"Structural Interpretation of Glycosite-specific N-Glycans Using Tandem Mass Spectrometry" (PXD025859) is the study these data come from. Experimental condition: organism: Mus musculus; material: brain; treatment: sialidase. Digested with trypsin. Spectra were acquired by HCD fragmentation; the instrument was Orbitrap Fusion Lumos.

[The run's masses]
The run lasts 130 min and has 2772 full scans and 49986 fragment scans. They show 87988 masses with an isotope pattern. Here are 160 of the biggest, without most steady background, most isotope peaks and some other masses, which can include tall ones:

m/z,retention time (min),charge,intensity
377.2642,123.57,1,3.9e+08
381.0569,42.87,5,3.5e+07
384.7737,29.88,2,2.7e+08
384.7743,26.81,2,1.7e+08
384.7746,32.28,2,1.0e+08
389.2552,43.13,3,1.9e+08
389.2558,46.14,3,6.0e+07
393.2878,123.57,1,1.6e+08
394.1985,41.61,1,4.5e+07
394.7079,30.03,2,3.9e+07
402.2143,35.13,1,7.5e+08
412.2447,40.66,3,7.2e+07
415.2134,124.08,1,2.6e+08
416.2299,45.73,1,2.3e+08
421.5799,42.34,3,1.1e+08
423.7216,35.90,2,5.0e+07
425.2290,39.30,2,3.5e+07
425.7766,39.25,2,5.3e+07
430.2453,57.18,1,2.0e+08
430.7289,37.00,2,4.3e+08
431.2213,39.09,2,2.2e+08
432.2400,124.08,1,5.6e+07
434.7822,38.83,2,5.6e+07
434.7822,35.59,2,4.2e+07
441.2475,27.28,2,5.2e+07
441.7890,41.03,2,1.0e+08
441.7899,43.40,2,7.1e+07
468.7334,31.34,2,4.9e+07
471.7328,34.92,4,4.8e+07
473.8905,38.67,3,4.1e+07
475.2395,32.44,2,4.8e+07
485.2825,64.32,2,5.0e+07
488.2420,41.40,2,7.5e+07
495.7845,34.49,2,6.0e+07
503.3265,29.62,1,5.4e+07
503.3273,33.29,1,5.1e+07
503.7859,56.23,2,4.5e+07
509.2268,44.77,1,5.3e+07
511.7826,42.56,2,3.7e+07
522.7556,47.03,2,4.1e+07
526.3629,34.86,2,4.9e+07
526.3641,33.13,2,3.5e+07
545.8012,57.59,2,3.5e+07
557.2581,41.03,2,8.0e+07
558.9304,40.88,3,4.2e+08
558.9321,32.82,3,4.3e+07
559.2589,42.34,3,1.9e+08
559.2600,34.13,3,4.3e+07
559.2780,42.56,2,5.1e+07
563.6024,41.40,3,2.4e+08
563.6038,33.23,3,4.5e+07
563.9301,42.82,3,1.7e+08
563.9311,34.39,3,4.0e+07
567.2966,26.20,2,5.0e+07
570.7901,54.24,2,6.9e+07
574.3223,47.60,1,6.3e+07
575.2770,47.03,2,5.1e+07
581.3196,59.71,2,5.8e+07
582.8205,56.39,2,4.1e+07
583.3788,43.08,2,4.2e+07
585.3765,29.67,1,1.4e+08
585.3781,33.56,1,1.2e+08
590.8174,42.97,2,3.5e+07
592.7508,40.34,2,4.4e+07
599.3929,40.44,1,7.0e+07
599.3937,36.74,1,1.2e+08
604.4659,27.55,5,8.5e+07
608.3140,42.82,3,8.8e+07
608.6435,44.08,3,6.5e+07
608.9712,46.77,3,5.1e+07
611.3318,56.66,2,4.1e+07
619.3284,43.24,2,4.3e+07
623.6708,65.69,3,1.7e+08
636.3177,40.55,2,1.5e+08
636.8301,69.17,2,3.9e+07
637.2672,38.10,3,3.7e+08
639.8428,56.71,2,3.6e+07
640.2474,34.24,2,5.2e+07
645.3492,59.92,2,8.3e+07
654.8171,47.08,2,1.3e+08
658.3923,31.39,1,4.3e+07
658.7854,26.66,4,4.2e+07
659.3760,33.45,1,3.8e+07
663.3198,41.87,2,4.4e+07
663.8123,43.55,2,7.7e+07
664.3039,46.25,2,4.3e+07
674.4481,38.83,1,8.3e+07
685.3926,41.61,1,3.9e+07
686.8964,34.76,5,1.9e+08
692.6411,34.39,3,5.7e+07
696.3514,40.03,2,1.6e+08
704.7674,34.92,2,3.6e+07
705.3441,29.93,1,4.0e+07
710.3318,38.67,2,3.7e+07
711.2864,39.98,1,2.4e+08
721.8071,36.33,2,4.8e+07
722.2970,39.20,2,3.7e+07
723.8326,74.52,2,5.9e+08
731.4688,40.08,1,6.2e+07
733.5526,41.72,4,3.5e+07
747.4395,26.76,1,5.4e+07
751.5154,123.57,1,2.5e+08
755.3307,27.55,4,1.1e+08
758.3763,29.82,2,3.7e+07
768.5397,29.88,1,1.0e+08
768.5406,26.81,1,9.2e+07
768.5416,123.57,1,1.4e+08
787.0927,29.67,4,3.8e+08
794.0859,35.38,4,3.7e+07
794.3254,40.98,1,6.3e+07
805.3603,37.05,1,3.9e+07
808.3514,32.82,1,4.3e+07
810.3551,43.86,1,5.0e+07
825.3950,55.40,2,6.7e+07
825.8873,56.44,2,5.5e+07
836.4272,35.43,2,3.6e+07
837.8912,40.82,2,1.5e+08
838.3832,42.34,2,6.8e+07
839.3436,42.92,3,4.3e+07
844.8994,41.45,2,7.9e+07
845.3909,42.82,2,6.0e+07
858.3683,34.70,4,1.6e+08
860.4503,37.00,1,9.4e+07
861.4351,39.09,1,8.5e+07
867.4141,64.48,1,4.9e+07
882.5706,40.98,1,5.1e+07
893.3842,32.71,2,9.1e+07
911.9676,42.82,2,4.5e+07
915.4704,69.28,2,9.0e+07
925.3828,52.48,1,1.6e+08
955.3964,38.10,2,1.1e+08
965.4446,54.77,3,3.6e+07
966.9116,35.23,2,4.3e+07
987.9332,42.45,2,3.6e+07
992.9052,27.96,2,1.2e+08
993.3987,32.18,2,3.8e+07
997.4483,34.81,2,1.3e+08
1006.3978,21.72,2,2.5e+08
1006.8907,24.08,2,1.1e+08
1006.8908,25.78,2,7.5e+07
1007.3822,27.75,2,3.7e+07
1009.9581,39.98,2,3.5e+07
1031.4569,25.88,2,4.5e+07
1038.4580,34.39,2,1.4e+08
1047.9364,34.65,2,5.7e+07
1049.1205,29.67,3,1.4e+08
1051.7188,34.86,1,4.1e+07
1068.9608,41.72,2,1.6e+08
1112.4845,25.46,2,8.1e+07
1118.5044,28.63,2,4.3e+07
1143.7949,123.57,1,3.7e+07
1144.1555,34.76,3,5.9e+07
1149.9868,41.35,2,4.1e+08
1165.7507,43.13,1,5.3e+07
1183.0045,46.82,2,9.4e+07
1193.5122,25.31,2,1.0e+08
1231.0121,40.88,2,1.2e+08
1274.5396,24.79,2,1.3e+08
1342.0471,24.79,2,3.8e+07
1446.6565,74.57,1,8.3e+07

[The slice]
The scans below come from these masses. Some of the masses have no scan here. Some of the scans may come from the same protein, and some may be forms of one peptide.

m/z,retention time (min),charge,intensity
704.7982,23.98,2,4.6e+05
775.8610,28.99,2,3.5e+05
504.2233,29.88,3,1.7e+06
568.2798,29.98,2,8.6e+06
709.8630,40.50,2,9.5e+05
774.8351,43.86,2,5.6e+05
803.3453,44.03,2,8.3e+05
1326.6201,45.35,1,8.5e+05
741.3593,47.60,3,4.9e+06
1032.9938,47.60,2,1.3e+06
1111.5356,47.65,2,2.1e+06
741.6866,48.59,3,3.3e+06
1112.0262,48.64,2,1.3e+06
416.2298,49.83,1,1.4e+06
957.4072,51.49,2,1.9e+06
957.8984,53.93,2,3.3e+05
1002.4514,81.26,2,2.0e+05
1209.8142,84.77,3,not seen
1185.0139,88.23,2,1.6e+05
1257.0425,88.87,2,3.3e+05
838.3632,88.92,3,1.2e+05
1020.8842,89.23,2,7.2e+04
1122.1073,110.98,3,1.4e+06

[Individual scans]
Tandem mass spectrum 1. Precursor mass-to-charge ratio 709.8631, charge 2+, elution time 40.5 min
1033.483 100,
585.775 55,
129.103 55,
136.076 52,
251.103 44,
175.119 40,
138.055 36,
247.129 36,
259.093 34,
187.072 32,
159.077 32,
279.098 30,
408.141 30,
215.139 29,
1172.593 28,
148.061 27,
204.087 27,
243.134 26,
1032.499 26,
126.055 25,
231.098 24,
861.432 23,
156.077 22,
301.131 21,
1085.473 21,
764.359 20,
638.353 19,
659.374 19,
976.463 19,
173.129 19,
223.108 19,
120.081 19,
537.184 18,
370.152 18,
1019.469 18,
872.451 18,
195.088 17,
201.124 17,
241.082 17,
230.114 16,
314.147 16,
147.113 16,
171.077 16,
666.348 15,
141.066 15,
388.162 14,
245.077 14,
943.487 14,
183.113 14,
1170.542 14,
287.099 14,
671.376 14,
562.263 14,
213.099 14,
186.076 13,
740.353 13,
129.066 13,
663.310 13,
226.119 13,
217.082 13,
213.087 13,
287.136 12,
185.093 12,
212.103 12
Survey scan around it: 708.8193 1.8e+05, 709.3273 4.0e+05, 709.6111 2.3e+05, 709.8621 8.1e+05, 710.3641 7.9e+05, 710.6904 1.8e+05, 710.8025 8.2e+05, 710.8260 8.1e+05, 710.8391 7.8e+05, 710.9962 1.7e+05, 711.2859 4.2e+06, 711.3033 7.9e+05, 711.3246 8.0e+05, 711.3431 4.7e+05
Fragment matches: 148.061 y1, 247.129 y2, 861.432 y9, 671.376 b7, 872.451 b9, 943.487 b10, 1172.593 b13, 183.113 b2-NH3
ID: KAEGATLSNATGAVE
Certainty: 90%

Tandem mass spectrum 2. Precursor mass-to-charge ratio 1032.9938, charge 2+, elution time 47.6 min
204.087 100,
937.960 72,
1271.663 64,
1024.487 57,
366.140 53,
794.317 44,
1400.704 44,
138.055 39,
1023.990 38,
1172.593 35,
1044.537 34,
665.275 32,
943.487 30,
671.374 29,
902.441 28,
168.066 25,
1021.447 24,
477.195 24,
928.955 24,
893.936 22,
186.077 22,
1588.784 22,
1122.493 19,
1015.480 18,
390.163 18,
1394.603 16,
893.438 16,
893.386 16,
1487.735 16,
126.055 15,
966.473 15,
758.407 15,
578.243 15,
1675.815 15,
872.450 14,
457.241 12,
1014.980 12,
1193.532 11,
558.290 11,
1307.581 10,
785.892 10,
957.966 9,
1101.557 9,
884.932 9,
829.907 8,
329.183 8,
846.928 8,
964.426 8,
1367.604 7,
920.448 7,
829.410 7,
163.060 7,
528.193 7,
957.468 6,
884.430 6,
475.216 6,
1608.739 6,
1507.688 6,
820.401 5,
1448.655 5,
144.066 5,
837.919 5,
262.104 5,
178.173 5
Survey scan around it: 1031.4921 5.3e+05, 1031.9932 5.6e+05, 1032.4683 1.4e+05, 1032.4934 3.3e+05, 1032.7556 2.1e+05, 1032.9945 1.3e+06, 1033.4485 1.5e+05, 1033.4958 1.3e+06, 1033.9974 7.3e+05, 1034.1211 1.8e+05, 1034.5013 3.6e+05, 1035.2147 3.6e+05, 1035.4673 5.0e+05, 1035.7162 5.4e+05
Against scan 1, this peptide measures about 646.26 Da heavier. Recurring here: that scan's b7, b9, b10 and b13. Moved by the same mass: scan 1's y1 to 794.317 (y8 here), y2 to 893.386 (y9 here), y9 to 1507.688 (y16 here).
Fragment matches: 262.104 y3, 390.163 y4, 477.195 y5, 578.243 y6, 665.275 y7, 794.317 y8, 893.386 y9, 964.426 y10, 1021.447 y11, 1122.493 y12, 1193.532 y13, 1307.581 y14, 1394.603 y15, 1507.688 y16, 1608.739 y17, 329.183 b3, 457.241 b5, 558.290 b6, 671.374 b7, 758.407 b8, 872.450 b9, 943.487 b10, 1044.537 b11, 1101.557 b12, 1172.593 b13, 1271.663 b14, 1400.704 b15, 1487.735 b16, 1588.784 b17, 1675.815 b18, 902.441 b19 2+, 937.960 b20 2+, 966.473 b21 2+, 785.892 b17-H2O 2+, 829.410 b18-H2O 2+, 893.438 b19-H2O 2+, 893.936 b19-NH3 2+, 928.955 b20-H2O 2+, 957.468 b21-H2O 2+, 957.966 b21-NH3 2+, 1023.990 p-H2O 2+, 829.907 b18-H2O 2+ iso1, 1024.487 p-H2O 2+ iso1
ID: KAEGATLSNATGAVESTSQAGD
Certainty: 99%

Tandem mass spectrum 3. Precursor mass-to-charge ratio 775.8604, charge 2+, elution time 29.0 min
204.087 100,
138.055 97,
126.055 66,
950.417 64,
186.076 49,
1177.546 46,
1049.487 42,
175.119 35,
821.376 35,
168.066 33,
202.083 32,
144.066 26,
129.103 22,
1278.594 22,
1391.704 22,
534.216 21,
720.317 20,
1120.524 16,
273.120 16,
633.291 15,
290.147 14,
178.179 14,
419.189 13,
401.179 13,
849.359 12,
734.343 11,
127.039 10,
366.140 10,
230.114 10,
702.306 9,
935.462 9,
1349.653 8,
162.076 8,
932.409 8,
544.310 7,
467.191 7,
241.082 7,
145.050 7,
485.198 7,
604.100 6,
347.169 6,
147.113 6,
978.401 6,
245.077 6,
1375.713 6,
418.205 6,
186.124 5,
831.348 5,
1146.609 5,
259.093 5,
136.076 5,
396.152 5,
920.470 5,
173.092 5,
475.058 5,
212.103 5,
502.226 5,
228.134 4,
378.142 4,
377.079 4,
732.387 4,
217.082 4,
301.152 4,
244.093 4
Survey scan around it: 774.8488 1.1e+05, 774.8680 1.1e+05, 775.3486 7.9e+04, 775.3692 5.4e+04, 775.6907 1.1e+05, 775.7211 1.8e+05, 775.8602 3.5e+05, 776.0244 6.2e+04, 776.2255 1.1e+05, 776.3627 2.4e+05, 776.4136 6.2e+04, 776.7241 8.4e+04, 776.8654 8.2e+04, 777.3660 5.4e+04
Fragment matches: 175.119 y1, 290.147 y2, 347.169 y3, 418.205 y4, 633.291 y6, 734.343 y7, 821.376 y8, 950.417 y9, 1049.487 y10, 1120.524 y11, 1177.546 y12, 1278.594 y13, 202.083 b2, 273.120 b3, 502.226 b6, 401.179 y4-NH3, 932.409 y9-H2O, 485.198 b6-NH3, 212.103 int(ATG-H2O), 228.134 int(GAV), 230.114 int(ATG), 244.093 int(AGD), 301.152 int(ATGA)
ID: SNATGAVESTSQAGDR
Certainty: 99%

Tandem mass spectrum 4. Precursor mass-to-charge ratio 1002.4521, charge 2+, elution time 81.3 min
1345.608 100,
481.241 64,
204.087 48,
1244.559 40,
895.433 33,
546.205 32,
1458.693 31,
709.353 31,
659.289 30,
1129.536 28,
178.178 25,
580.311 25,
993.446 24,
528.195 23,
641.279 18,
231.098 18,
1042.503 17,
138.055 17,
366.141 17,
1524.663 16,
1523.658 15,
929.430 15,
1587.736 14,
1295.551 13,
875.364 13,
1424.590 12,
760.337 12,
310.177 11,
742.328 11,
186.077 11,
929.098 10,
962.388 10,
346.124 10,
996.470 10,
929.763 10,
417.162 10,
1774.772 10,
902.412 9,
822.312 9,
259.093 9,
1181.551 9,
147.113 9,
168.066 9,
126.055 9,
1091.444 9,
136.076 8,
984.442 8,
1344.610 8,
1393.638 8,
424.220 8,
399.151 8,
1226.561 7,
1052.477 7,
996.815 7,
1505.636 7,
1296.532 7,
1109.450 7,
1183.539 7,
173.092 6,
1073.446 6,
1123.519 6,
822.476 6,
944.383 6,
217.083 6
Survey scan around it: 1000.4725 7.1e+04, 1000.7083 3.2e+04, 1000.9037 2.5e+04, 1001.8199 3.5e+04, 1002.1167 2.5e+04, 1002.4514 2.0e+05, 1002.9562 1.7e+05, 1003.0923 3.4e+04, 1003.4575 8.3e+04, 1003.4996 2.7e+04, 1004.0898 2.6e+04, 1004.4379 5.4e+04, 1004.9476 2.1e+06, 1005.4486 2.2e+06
Fragment matches: 147.113 y1, 310.177 y2, 424.220 y3, 481.241 y4, 580.311 y5, 709.353 y6, 895.433 y7, 1042.503 y8, 1129.536 y9, 1244.559 y10, 1345.608 y11, 1458.693 y12, 1587.736 y13, 902.412 y15 2+, 417.162 b4, 546.205 b5, 659.289 b6, 760.337 b7, 875.364 b8, 962.388 b9, 1295.551 b11, 1424.590 b12, 1523.658 b13, 1226.561 y10-H2O, 399.151 b4-H2O, 528.195 b5-H2O, 641.279 b6-H2O, 742.328 b7-H2O, 944.383 b9-H2O, 1505.636 b13-H2O, 173.092 a2, 993.446 p-H2O 2+, 217.083 int(SE), 231.098 int(EE-CO), 259.093 int(EE), 346.124 int(SEE), 136.076 immonium Y, 1524.663 b13 iso1
ID: EASEEITDSFWEVGNYK
Certainty: 99%

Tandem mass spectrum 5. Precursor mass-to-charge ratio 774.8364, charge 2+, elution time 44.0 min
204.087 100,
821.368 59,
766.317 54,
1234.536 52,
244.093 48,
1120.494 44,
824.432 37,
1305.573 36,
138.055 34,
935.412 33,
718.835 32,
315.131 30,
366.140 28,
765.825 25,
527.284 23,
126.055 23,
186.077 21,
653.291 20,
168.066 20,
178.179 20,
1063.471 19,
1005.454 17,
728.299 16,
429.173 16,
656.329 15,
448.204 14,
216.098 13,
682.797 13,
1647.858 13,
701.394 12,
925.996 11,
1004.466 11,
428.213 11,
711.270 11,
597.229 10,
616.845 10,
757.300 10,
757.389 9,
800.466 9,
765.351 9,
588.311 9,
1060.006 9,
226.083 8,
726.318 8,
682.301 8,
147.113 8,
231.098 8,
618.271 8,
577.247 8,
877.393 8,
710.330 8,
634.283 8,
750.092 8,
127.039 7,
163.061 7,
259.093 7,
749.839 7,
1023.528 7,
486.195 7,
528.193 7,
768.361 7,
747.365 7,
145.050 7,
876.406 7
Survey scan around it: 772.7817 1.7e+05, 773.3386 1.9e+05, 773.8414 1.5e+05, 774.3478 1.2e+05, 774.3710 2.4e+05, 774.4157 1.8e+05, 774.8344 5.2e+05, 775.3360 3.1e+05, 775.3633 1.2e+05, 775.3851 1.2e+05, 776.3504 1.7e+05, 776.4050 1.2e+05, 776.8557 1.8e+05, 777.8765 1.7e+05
Fragment matches: 147.113 y1, 448.204 y4, 577.247 y5, 821.368 y7, 935.412 y8, 1063.471 y10, 1120.494 y11, 1234.536 y12, 1305.573 y13, 653.291 y13 2+, 244.093 b2, 315.131 b3, 429.173 b4, 486.195 b5, 728.299 b8, 226.083 b2-H2O, 597.229 b7-NH3, 711.270 b8-NH3, 216.098 a2, 765.825 p-H2O 2+, 766.317 p-NH3 2+
ID: NEANGGANPFEDDAK
Certainty: 99%

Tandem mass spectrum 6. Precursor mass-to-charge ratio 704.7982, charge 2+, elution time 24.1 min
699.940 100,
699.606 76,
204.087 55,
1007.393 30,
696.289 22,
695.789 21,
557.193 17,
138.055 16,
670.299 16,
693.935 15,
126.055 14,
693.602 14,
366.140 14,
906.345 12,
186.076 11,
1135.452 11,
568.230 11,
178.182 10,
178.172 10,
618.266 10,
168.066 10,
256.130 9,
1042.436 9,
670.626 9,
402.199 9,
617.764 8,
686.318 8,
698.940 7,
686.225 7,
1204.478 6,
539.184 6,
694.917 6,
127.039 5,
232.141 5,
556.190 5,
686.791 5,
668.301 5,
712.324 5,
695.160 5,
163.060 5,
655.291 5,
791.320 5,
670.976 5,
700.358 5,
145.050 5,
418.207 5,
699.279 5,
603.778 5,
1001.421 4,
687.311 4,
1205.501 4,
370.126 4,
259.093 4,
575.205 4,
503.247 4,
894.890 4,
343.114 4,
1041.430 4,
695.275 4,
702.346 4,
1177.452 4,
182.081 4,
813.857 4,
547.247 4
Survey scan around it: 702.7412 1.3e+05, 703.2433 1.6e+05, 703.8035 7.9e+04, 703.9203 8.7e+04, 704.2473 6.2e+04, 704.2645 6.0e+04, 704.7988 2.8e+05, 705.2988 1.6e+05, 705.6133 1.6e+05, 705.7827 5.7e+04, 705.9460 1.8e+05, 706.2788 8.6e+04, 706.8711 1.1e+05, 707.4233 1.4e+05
Fragment matches: 232.141 y2, 418.207 y4, 547.247 y5, 791.320 y7, 906.345 y8, 1007.393 y9, 1135.452 y10, 568.230 y10 2+, 617.764 y11 2+, 402.199 b4, 503.247 b5, 1177.452 b11, 256.130 b3-H2O, 695.789 p-H2O 2+, 696.289 p-NH3 2+, 618.266 y11 2+ iso1
ID: SSVQTDDEEGEGR
Certainty: 99%

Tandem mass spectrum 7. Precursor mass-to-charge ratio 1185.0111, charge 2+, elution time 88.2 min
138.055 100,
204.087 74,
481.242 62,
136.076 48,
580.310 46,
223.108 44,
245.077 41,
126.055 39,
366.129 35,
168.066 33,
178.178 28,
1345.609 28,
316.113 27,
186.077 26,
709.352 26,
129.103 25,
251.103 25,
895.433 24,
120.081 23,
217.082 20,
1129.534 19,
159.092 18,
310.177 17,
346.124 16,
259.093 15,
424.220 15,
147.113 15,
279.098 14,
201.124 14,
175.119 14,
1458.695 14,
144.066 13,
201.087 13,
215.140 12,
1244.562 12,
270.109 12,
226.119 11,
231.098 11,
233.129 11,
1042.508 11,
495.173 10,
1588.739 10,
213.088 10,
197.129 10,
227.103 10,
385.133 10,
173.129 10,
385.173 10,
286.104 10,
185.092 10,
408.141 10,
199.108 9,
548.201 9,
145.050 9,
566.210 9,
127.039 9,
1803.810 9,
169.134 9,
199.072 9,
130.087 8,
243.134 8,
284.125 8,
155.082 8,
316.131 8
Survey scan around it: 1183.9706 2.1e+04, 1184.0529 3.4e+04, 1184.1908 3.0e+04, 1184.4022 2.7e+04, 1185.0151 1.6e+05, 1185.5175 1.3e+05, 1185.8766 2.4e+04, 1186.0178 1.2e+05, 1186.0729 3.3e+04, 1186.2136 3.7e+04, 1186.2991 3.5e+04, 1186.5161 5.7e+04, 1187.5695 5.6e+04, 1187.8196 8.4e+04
Relative to scan 4, this peptide measures about 365.12 Da heavier. The peaks in common include scan 4's y5, y6, y7, y8, y9, y10, y11 and y12.
Fragment matches: 147.113 y1, 310.177 y2, 424.220 y3, 481.242 y4, 580.310 y5, 709.352 y6, 895.433 y7, 1042.508 y8, 1129.534 y9, 1244.562 y10, 1345.609 y11, 1458.695 y12, 1803.810 y15, 251.103 b2, 366.129 b3, 495.173 b4, 566.210 b5, 129.103 y1-H2O, 130.087 y1-NH3, 548.201 b5-H2O, 223.108 a2, 197.129 int(IT-H2O), 199.072 int(SE-H2O), 201.087 int(EA), 215.140 int(IT), 217.082 int(SE), 231.098 int(EE-CO), 243.134 int(EI), 245.077 int(DE), 259.093 int(EE), 279.098 int(YD), 316.113 int(DEA), 316.131 int(WE), 346.124 int(SEE), 408.141 int(YDE), 120.081 immonium F, 136.076 immonium Y, 159.092 immonium W
ID: SYDEASEEITDSFWEVGNYK
Certainty: 99%

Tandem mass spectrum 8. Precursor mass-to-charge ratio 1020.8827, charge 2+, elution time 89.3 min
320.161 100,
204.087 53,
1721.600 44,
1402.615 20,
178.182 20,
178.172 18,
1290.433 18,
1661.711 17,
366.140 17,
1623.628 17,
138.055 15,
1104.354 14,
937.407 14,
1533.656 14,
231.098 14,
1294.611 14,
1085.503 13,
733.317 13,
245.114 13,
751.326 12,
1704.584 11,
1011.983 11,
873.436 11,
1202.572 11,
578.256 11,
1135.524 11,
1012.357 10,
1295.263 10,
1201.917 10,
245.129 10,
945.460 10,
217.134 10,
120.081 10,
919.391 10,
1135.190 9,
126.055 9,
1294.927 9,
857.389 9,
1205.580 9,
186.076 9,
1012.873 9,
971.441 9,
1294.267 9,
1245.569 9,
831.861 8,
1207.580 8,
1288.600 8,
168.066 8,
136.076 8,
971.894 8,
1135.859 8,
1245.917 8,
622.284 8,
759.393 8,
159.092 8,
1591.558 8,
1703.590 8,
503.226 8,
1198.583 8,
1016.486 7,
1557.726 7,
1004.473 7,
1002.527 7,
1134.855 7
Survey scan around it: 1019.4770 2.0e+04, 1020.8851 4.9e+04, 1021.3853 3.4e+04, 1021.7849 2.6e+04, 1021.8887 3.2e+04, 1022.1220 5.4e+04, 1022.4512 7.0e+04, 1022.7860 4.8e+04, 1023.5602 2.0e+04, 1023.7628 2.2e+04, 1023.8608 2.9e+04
Fragment matches: 320.161 y3, 578.256 y6, 1104.354 y10, 1290.433 y11, 1591.558 y14, 622.284 b6, 751.326 b7, 937.407 b8, 1721.600 b15, 503.226 b5-H2O, 733.317 b7-H2O, 919.391 b8-H2O, 1623.628 b15-H3PO4, 1703.590 b15-H2O, 1704.584 b15-NH3, 971.894 p-H3PO4 2+, 1012.357 p-NH3 2+, 120.081 immonium F, 136.076 immonium Y, 159.092 immonium W
ID: GQTYATEWS[Phospho]DDESGNPFG
Certainty: 65%
Other possibilities: GQTYATEWSDDES[Phospho]GNPFG 20%
These differ only in where the modification sits.

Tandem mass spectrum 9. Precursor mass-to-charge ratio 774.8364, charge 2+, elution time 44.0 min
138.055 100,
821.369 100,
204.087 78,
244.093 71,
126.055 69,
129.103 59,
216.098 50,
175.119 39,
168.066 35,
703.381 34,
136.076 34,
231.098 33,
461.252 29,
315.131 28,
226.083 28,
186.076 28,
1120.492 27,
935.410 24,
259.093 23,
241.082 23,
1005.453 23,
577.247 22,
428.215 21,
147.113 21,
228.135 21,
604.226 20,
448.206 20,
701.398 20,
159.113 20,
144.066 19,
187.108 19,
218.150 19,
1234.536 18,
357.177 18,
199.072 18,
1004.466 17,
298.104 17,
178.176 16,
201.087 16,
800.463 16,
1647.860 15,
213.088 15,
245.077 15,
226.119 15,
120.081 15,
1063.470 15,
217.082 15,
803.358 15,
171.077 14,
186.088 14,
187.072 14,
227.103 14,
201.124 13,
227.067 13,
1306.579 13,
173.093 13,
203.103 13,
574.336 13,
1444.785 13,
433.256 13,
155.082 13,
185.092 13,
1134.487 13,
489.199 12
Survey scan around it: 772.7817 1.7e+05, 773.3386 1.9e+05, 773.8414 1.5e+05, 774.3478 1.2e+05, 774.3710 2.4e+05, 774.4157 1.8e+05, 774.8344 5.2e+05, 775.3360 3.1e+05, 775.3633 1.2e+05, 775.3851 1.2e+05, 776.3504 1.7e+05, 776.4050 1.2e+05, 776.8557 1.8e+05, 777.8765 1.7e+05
Same precursor as scan 5 and at about the same time. Shared peaks include scan 5's y1, y4, y5, y7, y8, y10, y11 and y12.
Fragment matches: 147.113 y1, 218.150 y2, 448.206 y4, 577.247 y5, 821.369 y7, 935.410 y8, 1063.470 y10, 1120.492 y11, 1234.536 y12, 244.093 b2, 315.131 b3, 129.103 y1-H2O, 201.124 y2-NH3, 803.358 y7-H2O, 226.083 b2-H2O, 227.067 b2-NH3, 298.104 b3-NH3, 216.098 a2, 186.088 int(GGA), 489.199 int(PFED), 604.226 int(PFEDD), 120.081 immonium F
ID: NEANGGANPFEDDAK
Certainty: 99%

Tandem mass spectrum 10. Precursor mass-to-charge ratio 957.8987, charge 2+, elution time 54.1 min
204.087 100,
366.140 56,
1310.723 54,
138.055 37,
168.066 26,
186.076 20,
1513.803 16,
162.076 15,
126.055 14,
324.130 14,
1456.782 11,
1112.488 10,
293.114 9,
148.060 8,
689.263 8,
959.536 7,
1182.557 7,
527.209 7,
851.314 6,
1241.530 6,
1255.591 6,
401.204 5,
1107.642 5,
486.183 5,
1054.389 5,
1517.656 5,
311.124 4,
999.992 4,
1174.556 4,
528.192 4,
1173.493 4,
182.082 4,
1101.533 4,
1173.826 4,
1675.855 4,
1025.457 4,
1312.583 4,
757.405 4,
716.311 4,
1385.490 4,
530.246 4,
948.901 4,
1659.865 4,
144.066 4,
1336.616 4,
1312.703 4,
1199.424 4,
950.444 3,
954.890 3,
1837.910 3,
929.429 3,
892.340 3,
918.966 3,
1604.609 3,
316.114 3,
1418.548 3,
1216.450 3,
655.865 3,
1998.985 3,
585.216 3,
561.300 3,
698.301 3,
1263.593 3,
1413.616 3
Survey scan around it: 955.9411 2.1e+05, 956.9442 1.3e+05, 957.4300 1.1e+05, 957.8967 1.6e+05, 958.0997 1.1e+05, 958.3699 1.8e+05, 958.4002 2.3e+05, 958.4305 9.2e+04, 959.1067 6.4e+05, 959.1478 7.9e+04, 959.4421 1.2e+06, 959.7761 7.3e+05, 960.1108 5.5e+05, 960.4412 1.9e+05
Fragment matches: 561.300 y5, 1025.457 y9, 1112.488 y10, 1241.530 y11, 1413.616 y13, 698.301 y13-H2O 2+, 585.216 b5-H2O, 948.901 p-H2O 2+
ID: EQ[Deamidated]QDTAESSDDFGSQ[Deamidated]LR
Certainty: 55%
Other possibilities: EQQ[Deamidated]DTAESSDDFGSQ[Deamidated]LR 15%
These differ only in where the modification sits.

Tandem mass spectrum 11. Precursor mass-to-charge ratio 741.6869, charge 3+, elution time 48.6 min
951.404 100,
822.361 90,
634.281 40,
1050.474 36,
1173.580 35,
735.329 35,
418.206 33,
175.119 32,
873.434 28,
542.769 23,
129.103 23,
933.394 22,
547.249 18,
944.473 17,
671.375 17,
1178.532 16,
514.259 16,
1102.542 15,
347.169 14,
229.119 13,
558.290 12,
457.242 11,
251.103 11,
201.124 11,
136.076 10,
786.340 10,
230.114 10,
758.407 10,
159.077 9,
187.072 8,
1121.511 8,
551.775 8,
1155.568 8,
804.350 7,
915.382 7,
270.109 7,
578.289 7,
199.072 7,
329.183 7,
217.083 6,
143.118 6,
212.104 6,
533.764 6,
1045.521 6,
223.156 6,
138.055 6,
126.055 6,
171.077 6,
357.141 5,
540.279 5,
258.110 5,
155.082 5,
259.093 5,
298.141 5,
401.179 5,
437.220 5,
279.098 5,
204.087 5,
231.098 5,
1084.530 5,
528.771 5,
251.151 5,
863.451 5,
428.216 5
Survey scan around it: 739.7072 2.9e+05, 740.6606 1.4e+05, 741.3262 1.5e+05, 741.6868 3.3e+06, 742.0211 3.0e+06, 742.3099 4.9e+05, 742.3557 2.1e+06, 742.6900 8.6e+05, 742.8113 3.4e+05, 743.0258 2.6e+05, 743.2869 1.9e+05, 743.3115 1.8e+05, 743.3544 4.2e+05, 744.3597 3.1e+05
Compared with scan 2, the neutral mass is about 158.07 Da heavier. The peaks in common include that scan's b3, b5, b6, b7 and b8.
Fragment matches: 175.119 y1, 347.169 y3, 418.206 y4, 547.249 y5, 634.281 y6, 735.329 y7, 822.361 y8, 951.404 y9, 1050.474 y10, 1121.511 y11, 1178.532 y12, 329.183 b3, 457.242 b5, 558.290 b6, 671.375 b7, 758.407 b8, 873.434 b9, 437.220 b9 2+, 944.473 b10, 1045.521 b11, 1102.542 b12, 551.775 b12 2+, 1173.580 b13, 401.179 y4-NH3, 804.350 y8-H2O, 933.394 y9-H2O, 540.279 b6-H2O, 428.216 b9-H2O 2+, 514.259 b11-H2O 2+, 1084.530 b12-H2O, 542.769 b12-H2O 2+, 1155.568 b13-H2O, 578.289 b13-H2O 2+, 159.077 int(TG), 187.072 int(EG), 199.072 int(ES-H2O), 201.124 int(LS), 212.104 int(GAT-H2O), 217.083 int(ES), 229.119 int(VE), 230.114 int(GAT), 258.110 int(AEG)
ID: KAEGATLSN[Deamidated]ATGAVESTSQ[Deamidated]AGDR
Certainty: 99%

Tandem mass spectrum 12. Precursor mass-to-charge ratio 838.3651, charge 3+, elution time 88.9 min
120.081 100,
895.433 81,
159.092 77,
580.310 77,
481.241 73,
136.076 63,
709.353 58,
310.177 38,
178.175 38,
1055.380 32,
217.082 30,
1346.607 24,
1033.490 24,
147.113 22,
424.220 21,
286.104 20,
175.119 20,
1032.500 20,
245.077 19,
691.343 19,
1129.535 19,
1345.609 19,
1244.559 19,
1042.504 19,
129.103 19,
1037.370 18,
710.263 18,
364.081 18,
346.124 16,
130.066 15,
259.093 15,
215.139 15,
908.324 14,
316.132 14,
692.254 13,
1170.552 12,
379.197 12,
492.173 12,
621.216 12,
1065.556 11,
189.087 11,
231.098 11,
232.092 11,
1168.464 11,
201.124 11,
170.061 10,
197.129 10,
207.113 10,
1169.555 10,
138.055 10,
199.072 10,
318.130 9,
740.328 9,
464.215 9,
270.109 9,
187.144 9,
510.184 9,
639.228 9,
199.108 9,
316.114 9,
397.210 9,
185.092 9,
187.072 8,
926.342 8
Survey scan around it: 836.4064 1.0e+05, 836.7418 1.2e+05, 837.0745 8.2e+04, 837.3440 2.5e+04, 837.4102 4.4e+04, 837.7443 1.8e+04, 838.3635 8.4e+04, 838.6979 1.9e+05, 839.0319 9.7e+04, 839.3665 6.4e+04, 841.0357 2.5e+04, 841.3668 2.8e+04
Compared with scan 7, this peptide measures about 144.07 Da heavier. Recurring here: that scan's y4, y5, y6, y7, y8, y9, y10 and y11. Shifted by that mass: that scan's b3 to 510.184 (b5 here), b4 to 639.228 (b6 here), b5 to 710.263 (b7 here).
Fragment matches: 147.113 y1, 310.177 y2, 424.220 y3, 481.241 y4, 580.310 y5, 709.353 y6, 895.433 y7, 1042.504 y8, 1129.535 y9, 1244.559 y10, 1345.609 y11, 232.092 b3, 510.184 b5, 639.228 b6, 710.263 b7, 926.342 b9, 1055.380 b10, 1168.464 b11, 129.103 y1-H2O, 464.215 y4-NH3, 691.343 y6-H2O, 492.173 b5-H2O, 621.216 b6-H2O, 692.254 b7-H2O, 908.324 b9-H2O, 1037.370 b10-H2O, 187.144 int(IT-CO), 189.087 int(SE-CO), 197.129 int(IT-H2O), 199.072 int(SE-H2O), 215.139 int(IT), 217.082 int(SE), 231.098 int(EE-CO), 245.077 int(DE), 259.093 int(EE), 316.114 int(DEA), 316.132 int(WE), 346.124 int(SEE), 120.081 immonium F, 136.076 immonium Y, 159.092 immonium W, 1346.607 y11 iso1
ID: SGSYDEASEEITDSFWEVGNYK
Certainty: 99%

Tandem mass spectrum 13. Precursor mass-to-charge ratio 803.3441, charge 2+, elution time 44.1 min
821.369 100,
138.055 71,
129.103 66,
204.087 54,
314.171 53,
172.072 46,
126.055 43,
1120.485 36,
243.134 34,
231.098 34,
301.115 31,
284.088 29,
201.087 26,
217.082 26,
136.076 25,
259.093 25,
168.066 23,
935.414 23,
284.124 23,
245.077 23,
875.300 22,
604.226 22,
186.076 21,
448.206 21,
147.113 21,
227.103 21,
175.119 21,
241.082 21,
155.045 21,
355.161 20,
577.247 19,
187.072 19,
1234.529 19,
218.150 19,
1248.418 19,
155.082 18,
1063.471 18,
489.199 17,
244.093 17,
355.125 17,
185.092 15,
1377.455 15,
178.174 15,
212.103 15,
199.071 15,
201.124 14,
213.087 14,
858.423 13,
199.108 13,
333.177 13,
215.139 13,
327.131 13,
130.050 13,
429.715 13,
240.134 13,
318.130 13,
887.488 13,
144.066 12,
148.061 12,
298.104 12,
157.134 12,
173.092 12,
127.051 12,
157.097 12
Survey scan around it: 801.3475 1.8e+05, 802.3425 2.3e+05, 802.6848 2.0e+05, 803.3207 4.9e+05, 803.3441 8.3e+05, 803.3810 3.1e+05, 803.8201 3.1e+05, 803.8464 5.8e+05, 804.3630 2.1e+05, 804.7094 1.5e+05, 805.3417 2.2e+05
Relative to scan 5, the neutral mass is about 57.02 Da heavier. Recurring here: that scan's y1, y4, y5, y7, y8, y10, y11 and y12. Moved by the same mass: scan 5's b2 to 301.115 (b3 here).
Fragment matches: 147.113 y1, 218.150 y2, 333.177 y3, 448.206 y4, 577.247 y5, 821.369 y7, 935.414 y8, 1063.471 y10, 1120.485 y11, 1234.529 y12, 172.072 b2, 301.115 b3, 129.103 y1-H2O, 201.124 y2-NH3, 155.045 b2-NH3, 284.088 b3-NH3, 355.125 b4-NH3, 489.199 int(PFED), 604.226 int(PFEDD)
ID: GNEANGGANPFEDDAK
Certainty: 99%

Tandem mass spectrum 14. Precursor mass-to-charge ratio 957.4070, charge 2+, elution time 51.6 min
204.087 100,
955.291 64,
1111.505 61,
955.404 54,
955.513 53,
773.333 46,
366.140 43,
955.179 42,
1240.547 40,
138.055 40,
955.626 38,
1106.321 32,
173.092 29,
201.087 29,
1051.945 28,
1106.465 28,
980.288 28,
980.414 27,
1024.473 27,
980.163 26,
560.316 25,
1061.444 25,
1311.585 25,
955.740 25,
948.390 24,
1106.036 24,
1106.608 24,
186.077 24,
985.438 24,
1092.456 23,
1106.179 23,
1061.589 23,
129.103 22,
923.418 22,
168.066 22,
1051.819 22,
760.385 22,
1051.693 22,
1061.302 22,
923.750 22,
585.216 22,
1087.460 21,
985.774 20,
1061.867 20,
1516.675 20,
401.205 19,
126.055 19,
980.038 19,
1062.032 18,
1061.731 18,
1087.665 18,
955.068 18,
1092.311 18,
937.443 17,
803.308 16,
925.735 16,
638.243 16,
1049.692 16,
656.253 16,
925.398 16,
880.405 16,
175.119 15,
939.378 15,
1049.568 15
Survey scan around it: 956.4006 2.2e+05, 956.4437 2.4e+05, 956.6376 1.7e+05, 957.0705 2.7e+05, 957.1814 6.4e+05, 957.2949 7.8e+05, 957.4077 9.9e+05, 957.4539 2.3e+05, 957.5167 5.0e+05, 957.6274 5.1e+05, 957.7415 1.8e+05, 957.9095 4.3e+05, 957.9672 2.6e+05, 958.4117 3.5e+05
Fragment matches: 175.119 y1, 560.316 y5, 937.443 y8, 1024.473 y9, 1111.505 y10, 1240.547 y11, 1311.585 y12, 803.308 b7, 585.216 b5-H2O, 656.253 b6-H2O
ID: EQ[Deamidated]QDTAESSDDFGSQLR
Certainty: 65%
Other possibilities: EQQ[Deamidated]DTAESSDDFGSQLR 25%
These differ only in where the modification sits.

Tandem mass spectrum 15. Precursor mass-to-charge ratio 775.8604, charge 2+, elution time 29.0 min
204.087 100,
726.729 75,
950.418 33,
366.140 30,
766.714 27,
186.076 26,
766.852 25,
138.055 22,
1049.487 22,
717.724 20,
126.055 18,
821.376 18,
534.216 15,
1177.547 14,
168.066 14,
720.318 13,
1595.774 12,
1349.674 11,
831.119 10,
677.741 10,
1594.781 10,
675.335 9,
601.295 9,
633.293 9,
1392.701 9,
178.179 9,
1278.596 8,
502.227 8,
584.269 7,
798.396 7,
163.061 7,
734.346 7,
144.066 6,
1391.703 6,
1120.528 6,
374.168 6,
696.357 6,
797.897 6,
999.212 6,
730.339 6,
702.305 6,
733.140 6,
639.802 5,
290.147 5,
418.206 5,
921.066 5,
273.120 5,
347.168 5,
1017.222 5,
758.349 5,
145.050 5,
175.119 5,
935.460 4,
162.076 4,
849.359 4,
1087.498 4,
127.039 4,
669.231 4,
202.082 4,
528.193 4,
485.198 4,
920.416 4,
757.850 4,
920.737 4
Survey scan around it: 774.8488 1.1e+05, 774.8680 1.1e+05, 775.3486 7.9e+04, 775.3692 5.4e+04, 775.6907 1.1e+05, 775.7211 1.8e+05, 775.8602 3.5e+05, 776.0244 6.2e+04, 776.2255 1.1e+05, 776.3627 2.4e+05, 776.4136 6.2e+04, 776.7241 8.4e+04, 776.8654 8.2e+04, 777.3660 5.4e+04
The same precursor as scan 3 and at about the same time. Recurring here: scan 3's y6, y7, y8, y9, y10, y11, y12 and y13.
Fragment matches: 175.119 y1, 290.147 y2, 347.168 y3, 418.206 y4, 633.293 y6, 734.346 y7, 821.376 y8, 950.418 y9, 1049.487 y10, 1120.528 y11, 1177.547 y12, 1278.596 y13, 639.802 y13 2+, 202.082 b2, 273.120 b3, 374.168 b4, 502.227 b6, 601.295 b7, 730.339 b8, 485.198 b6-NH3, 584.269 b7-NH3, 766.852 p-H2O 2+
ID: SNATGAVESTSQAGDR
Certainty: 99%

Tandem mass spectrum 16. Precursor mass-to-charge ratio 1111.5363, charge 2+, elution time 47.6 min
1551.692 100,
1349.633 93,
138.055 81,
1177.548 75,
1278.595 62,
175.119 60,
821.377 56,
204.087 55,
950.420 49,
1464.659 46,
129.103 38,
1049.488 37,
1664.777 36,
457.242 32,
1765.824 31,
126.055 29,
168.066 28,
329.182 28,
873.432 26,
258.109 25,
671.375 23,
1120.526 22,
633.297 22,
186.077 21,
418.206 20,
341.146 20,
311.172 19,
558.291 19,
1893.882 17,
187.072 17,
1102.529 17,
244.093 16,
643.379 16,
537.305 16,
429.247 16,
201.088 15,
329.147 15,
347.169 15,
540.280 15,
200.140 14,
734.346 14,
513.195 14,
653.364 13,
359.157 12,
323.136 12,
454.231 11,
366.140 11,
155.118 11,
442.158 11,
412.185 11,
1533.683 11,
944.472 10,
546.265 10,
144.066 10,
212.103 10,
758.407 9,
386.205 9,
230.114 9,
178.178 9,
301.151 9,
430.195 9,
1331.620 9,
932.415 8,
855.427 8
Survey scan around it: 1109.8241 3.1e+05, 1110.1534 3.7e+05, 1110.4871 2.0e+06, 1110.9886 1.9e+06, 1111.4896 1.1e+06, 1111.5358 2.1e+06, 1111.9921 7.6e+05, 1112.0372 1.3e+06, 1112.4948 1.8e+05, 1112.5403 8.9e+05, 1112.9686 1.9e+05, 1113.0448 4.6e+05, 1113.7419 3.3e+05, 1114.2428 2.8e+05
Relative to scan 11, the neutral mass is about 0.98 Da lighter. Shared peaks include that scan's b6, b7, b8, b9, b10, y1, y3 and y4. Moved by the same mass: scan 11's y5 to 546.265, y6 to 633.297, y7 to 734.346, y8 to 821.377, y9 to 950.420.
Fragment matches: 175.119 y1, 347.169 y3, 418.206 y4, 546.265 y5, 633.297 y6, 734.346 y7, 821.377 y8, 950.420 y9, 1049.488 y10, 1120.526 y11, 1177.548 y12, 1278.595 y13, 1349.633 y14, 1464.659 y15, 1551.692 y16, 1664.777 y17, 1765.824 y18, 1893.882 y20, 200.140 b2, 329.182 b3, 386.205 b4, 457.242 b5, 558.291 b6, 671.375 b7, 758.407 b8, 873.432 b9, 944.472 b10, 932.415 y9-H2O, 1331.620 y14-H2O, 1533.683 y16-H2O, 311.172 b3-H2O, 540.280 b6-H2O, 653.364 b7-H2O, 855.427 b9-H2O, 429.247 a5, 643.379 a7, 187.072 int(EG), 201.088 int(AE), 212.103 int(GAT-H2O), 230.114 int(GAT), 244.093 int(AGD), 258.109 int(AEG), 301.151 int(ATGA), 329.147 int(AEGA), 359.157 int(EGAT)
ID: KAEGATLSN[Deamidated]ATGAVESTSQAGDR
Certainty: 99%

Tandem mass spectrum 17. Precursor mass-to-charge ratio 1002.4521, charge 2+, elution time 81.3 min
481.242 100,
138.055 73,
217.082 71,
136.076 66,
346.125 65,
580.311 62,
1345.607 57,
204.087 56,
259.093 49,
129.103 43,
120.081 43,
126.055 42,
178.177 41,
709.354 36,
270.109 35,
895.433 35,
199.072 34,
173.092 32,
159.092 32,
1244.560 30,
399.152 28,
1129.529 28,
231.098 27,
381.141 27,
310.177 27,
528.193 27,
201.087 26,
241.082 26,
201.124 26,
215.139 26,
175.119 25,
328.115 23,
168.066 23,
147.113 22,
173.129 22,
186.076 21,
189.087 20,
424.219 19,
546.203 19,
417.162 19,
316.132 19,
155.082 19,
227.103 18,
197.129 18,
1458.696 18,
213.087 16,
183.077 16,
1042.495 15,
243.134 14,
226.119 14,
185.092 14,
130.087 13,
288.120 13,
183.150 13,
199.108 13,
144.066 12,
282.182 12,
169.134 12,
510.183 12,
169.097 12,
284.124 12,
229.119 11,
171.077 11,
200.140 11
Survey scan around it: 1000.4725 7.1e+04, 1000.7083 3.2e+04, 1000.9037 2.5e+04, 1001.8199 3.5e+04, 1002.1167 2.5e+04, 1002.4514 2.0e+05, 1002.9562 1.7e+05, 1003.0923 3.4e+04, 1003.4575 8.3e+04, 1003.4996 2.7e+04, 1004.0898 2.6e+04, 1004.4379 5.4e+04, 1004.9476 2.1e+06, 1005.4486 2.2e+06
Same precursor as scan 4 and at about the same time. Recurring here: scan 4's y5, y6, y7, y8, y9, y10, y11 and y12.
Fragment matches: 147.113 y1, 310.177 y2, 424.219 y3, 481.242 y4, 580.311 y5, 709.354 y6, 895.433 y7, 1042.495 y8, 1129.529 y9, 1244.560 y10, 1345.607 y11, 1458.696 y12, 201.087 b2, 288.120 b3, 417.162 b4, 546.203 b5, 129.103 y1-H2O, 130.087 y1-NH3, 183.077 b2-H2O, 270.109 b3-H2O, 399.152 b4-H2O, 528.193 b5-H2O, 173.092 a2, 189.087 int(SE-CO), 197.129 int(IT-H2O), 199.072 int(SE-H2O), 201.124 int(EV-CO), 215.139 int(IT), 217.082 int(SE), 229.119 int(EV), 231.098 int(EE-CO), 241.082 int(EE-H2O), 243.134 int(EI), 259.093 int(EE), 316.132 int(WE), 328.115 int(SEE-H2O), 346.125 int(SEE), 120.081 immonium F, 136.076 immonium Y, 159.092 immonium W
ID: EASEEITDSFWEVGNYK
Certainty: 99%

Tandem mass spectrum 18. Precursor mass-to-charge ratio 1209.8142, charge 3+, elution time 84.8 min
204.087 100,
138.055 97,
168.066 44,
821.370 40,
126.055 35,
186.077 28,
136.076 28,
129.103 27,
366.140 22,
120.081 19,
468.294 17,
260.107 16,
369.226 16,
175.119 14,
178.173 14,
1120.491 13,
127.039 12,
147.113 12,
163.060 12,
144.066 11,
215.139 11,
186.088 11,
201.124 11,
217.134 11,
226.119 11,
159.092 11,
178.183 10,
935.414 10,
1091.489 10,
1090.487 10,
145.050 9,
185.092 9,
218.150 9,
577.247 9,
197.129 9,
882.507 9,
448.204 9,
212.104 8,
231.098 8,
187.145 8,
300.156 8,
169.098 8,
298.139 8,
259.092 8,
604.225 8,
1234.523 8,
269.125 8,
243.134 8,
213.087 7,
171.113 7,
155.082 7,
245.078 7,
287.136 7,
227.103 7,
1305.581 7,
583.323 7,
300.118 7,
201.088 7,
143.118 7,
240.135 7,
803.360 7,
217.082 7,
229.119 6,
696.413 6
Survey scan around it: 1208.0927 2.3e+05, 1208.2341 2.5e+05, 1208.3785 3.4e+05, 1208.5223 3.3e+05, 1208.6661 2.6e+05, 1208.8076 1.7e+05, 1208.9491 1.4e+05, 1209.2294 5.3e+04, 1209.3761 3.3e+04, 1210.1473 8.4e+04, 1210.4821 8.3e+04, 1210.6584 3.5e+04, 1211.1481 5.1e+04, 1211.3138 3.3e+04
Fragment matches: 147.113 y1, 218.150 y2, 448.204 y4, 577.247 y5, 821.370 y7, 935.414 y8, 1120.491 y11, 1305.581 y13, 186.088 b2, 287.136 b3, 129.103 y1-H2O, 201.124 y2-NH3, 803.360 y7-H2O, 269.125 b3-H2O, 604.225 int(PFEDD), 120.081 immonium F, 136.076 immonium Y, 159.092 immonium W
ID: GQTYAT[Phospho]EWSDDESGNPFGGNEANGGANPFEDDAK
Certainty: 40%
Other possibilities: GQTY[Phospho]ATEWSDDESGNPFGGNEANGGANPFEDDAK 20%; GQTYATEWS[Phospho]DDESGNPFGGNEANGGANPFEDDAK 20%; GQTYATEWSDDES[Phospho]GNPFGGNEANGGANPFEDDAK 5%
These differ only in where the modification sits.

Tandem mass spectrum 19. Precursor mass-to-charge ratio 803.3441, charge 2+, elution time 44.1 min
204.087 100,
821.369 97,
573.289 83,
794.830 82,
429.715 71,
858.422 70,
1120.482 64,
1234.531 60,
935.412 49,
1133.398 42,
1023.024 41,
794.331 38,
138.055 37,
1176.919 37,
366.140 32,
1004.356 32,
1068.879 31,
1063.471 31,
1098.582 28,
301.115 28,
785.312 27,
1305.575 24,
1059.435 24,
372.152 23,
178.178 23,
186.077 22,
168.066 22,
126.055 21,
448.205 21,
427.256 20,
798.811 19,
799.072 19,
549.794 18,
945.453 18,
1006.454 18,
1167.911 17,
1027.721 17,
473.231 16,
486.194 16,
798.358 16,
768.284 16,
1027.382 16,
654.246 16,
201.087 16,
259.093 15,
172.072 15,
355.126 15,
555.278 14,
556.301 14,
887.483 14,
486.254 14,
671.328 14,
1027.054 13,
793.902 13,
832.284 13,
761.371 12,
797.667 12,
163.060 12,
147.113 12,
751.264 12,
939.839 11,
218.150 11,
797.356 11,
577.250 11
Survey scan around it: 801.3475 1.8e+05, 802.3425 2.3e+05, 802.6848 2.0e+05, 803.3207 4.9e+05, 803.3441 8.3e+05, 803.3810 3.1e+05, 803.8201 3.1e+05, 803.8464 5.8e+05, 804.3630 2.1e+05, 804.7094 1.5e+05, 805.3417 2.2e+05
Same precursor as scan 13 and at about the same time. Shared peaks include that scan's y2, y4, y5, y7, y8, y10, y11 and y12.
Fragment matches: 147.113 y1, 218.150 y2, 448.205 y4, 577.250 y5, 821.369 y7, 935.412 y8, 1006.454 y9, 1063.471 y10, 1120.482 y11, 1234.531 y12, 1305.575 y13, 172.072 b2, 301.115 b3, 372.152 b4, 486.194 b5, 785.312 b9, 355.126 b4-NH3, 654.246 b8-NH3, 794.331 p-H2O 2+, 794.830 p-NH3 2+
ID: GNEANGGANPFEDDAK
Certainty: 99%

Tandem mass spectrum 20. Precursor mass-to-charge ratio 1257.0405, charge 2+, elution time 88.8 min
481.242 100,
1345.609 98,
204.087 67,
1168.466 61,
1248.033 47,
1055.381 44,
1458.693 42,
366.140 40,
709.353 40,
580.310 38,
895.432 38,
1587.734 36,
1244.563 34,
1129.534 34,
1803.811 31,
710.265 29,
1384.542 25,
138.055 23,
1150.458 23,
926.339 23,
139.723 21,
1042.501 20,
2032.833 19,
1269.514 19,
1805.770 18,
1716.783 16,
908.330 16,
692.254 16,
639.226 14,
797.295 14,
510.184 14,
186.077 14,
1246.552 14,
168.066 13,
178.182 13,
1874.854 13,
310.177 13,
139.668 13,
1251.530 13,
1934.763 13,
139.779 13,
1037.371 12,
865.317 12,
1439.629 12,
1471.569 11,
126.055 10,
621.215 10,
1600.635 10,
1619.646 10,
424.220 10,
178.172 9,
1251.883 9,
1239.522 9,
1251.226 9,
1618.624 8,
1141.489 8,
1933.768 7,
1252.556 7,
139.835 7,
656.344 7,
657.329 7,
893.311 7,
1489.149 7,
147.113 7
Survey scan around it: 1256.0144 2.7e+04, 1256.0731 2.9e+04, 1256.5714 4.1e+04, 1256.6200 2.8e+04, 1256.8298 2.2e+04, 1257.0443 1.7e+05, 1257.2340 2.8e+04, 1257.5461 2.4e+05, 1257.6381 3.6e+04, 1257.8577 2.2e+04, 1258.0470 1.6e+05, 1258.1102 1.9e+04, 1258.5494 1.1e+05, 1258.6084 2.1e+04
The same neutral mass as scan 12, at another charge and at about the same time. The peaks in common include that scan's y4, y5, y6, y7, y8, y9, y10 and y11.
Fragment matches: 147.113 y1, 310.177 y2, 424.220 y3, 481.242 y4, 580.310 y5, 709.353 y6, 895.432 y7, 1042.501 y8, 1129.534 y9, 1244.563 y10, 1345.609 y11, 1458.693 y12, 1587.734 y13, 1716.783 y14, 1803.811 y15, 1874.854 y16, 1141.489 y19 2+, 510.184 b5, 639.226 b6, 710.265 b7, 797.295 b8, 926.339 b9, 1055.381 b10, 1168.466 b11, 1269.514 b12, 1384.542 b13, 1471.569 b14, 1933.768 b17, 2032.833 b18, 621.215 b6-H2O, 692.254 b7-H2O, 908.330 b9-H2O, 1037.371 b10-H2O, 1150.458 b11-H2O, 1600.635 b15-H2O, 1248.033 p-H2O 2+, 1934.763 b17 iso1
ID: SGSYDEASEEITDSFWEVGNYK
Certainty: 99%

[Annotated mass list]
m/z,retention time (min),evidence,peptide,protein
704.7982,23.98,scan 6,SSVQTDDEEGEGR,Bsn
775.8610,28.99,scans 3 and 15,SNATGAVESTSQAGDR,Pacsin1
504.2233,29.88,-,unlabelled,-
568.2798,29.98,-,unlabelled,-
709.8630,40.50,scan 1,KAEGATLSNATGAVE,Pacsin1
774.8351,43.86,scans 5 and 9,NEANGGANPFEDDAK,Pacsin1
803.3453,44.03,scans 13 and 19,GNEANGGANPFEDDAK,Pacsin1
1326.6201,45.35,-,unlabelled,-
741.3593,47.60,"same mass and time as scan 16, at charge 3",KAEGATLSN[Deamidated]ATGAVESTSQAGDR,Pacsin1
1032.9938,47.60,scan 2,KAEGATLSNATGAVESTSQAGD,Pacsin1
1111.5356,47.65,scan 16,KAEGATLSN[Deamidated]ATGAVESTSQAGDR,Pacsin1
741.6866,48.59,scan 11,KAEGATLSN[Deamidated]ATGAVESTSQ[Deamidated]AGDR,Pacsin1
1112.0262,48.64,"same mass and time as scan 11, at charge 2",KAEGATLSN[Deamidated]ATGAVESTSQ[Deamidated]AGDR,Pacsin1
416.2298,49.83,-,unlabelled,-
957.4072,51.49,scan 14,EQ[Deamidated]QDTAESSDDFGSQLR (site uncertain),Bsn
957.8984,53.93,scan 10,EQ[Deamidated]QDTAESSDDFGSQ[Deamidated]LR (uncertain),"Bsn, if the peptide is right"
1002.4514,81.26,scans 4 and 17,EASEEITDSFWEVGNYK,Pacsin1
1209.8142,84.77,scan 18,GQTYAT[Phospho]EWSDDESGNPFGGNEANGGANPFEDDAK (site uncertain),Pacsin1
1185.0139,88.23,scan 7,SYDEASEEITDSFWEVGNYK,Pacsin1
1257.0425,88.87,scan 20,SGSYDEASEEITDSFWEVGNYK,Pacsin1
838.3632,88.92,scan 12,SGSYDEASEEITDSFWEVGNYK,Pacsin1
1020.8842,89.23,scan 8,GQTYATEWS[Phospho]DDESGNPFG (site uncertain),Pacsin1
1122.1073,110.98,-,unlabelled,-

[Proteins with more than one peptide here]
- Scans 1, 2, 3, 4, 5, 7, 8, 9, 11, 12, 13, 15, 16, 17, 18, 19 and 20: 11 peptides of Protein kinase C and casein kinase substrate in neurons protein 1 (Pacsin1, Q61644). These scans cover residues 2-23, 319-341 and 350-383 of its 441 residues.
- Scans 6 and 14: 2 peptides of Protein bassoon (Bsn, O88737). These scans cover residues 810-826 and 2591-2603 of its 3942 residues. Scan 10 may belong here too.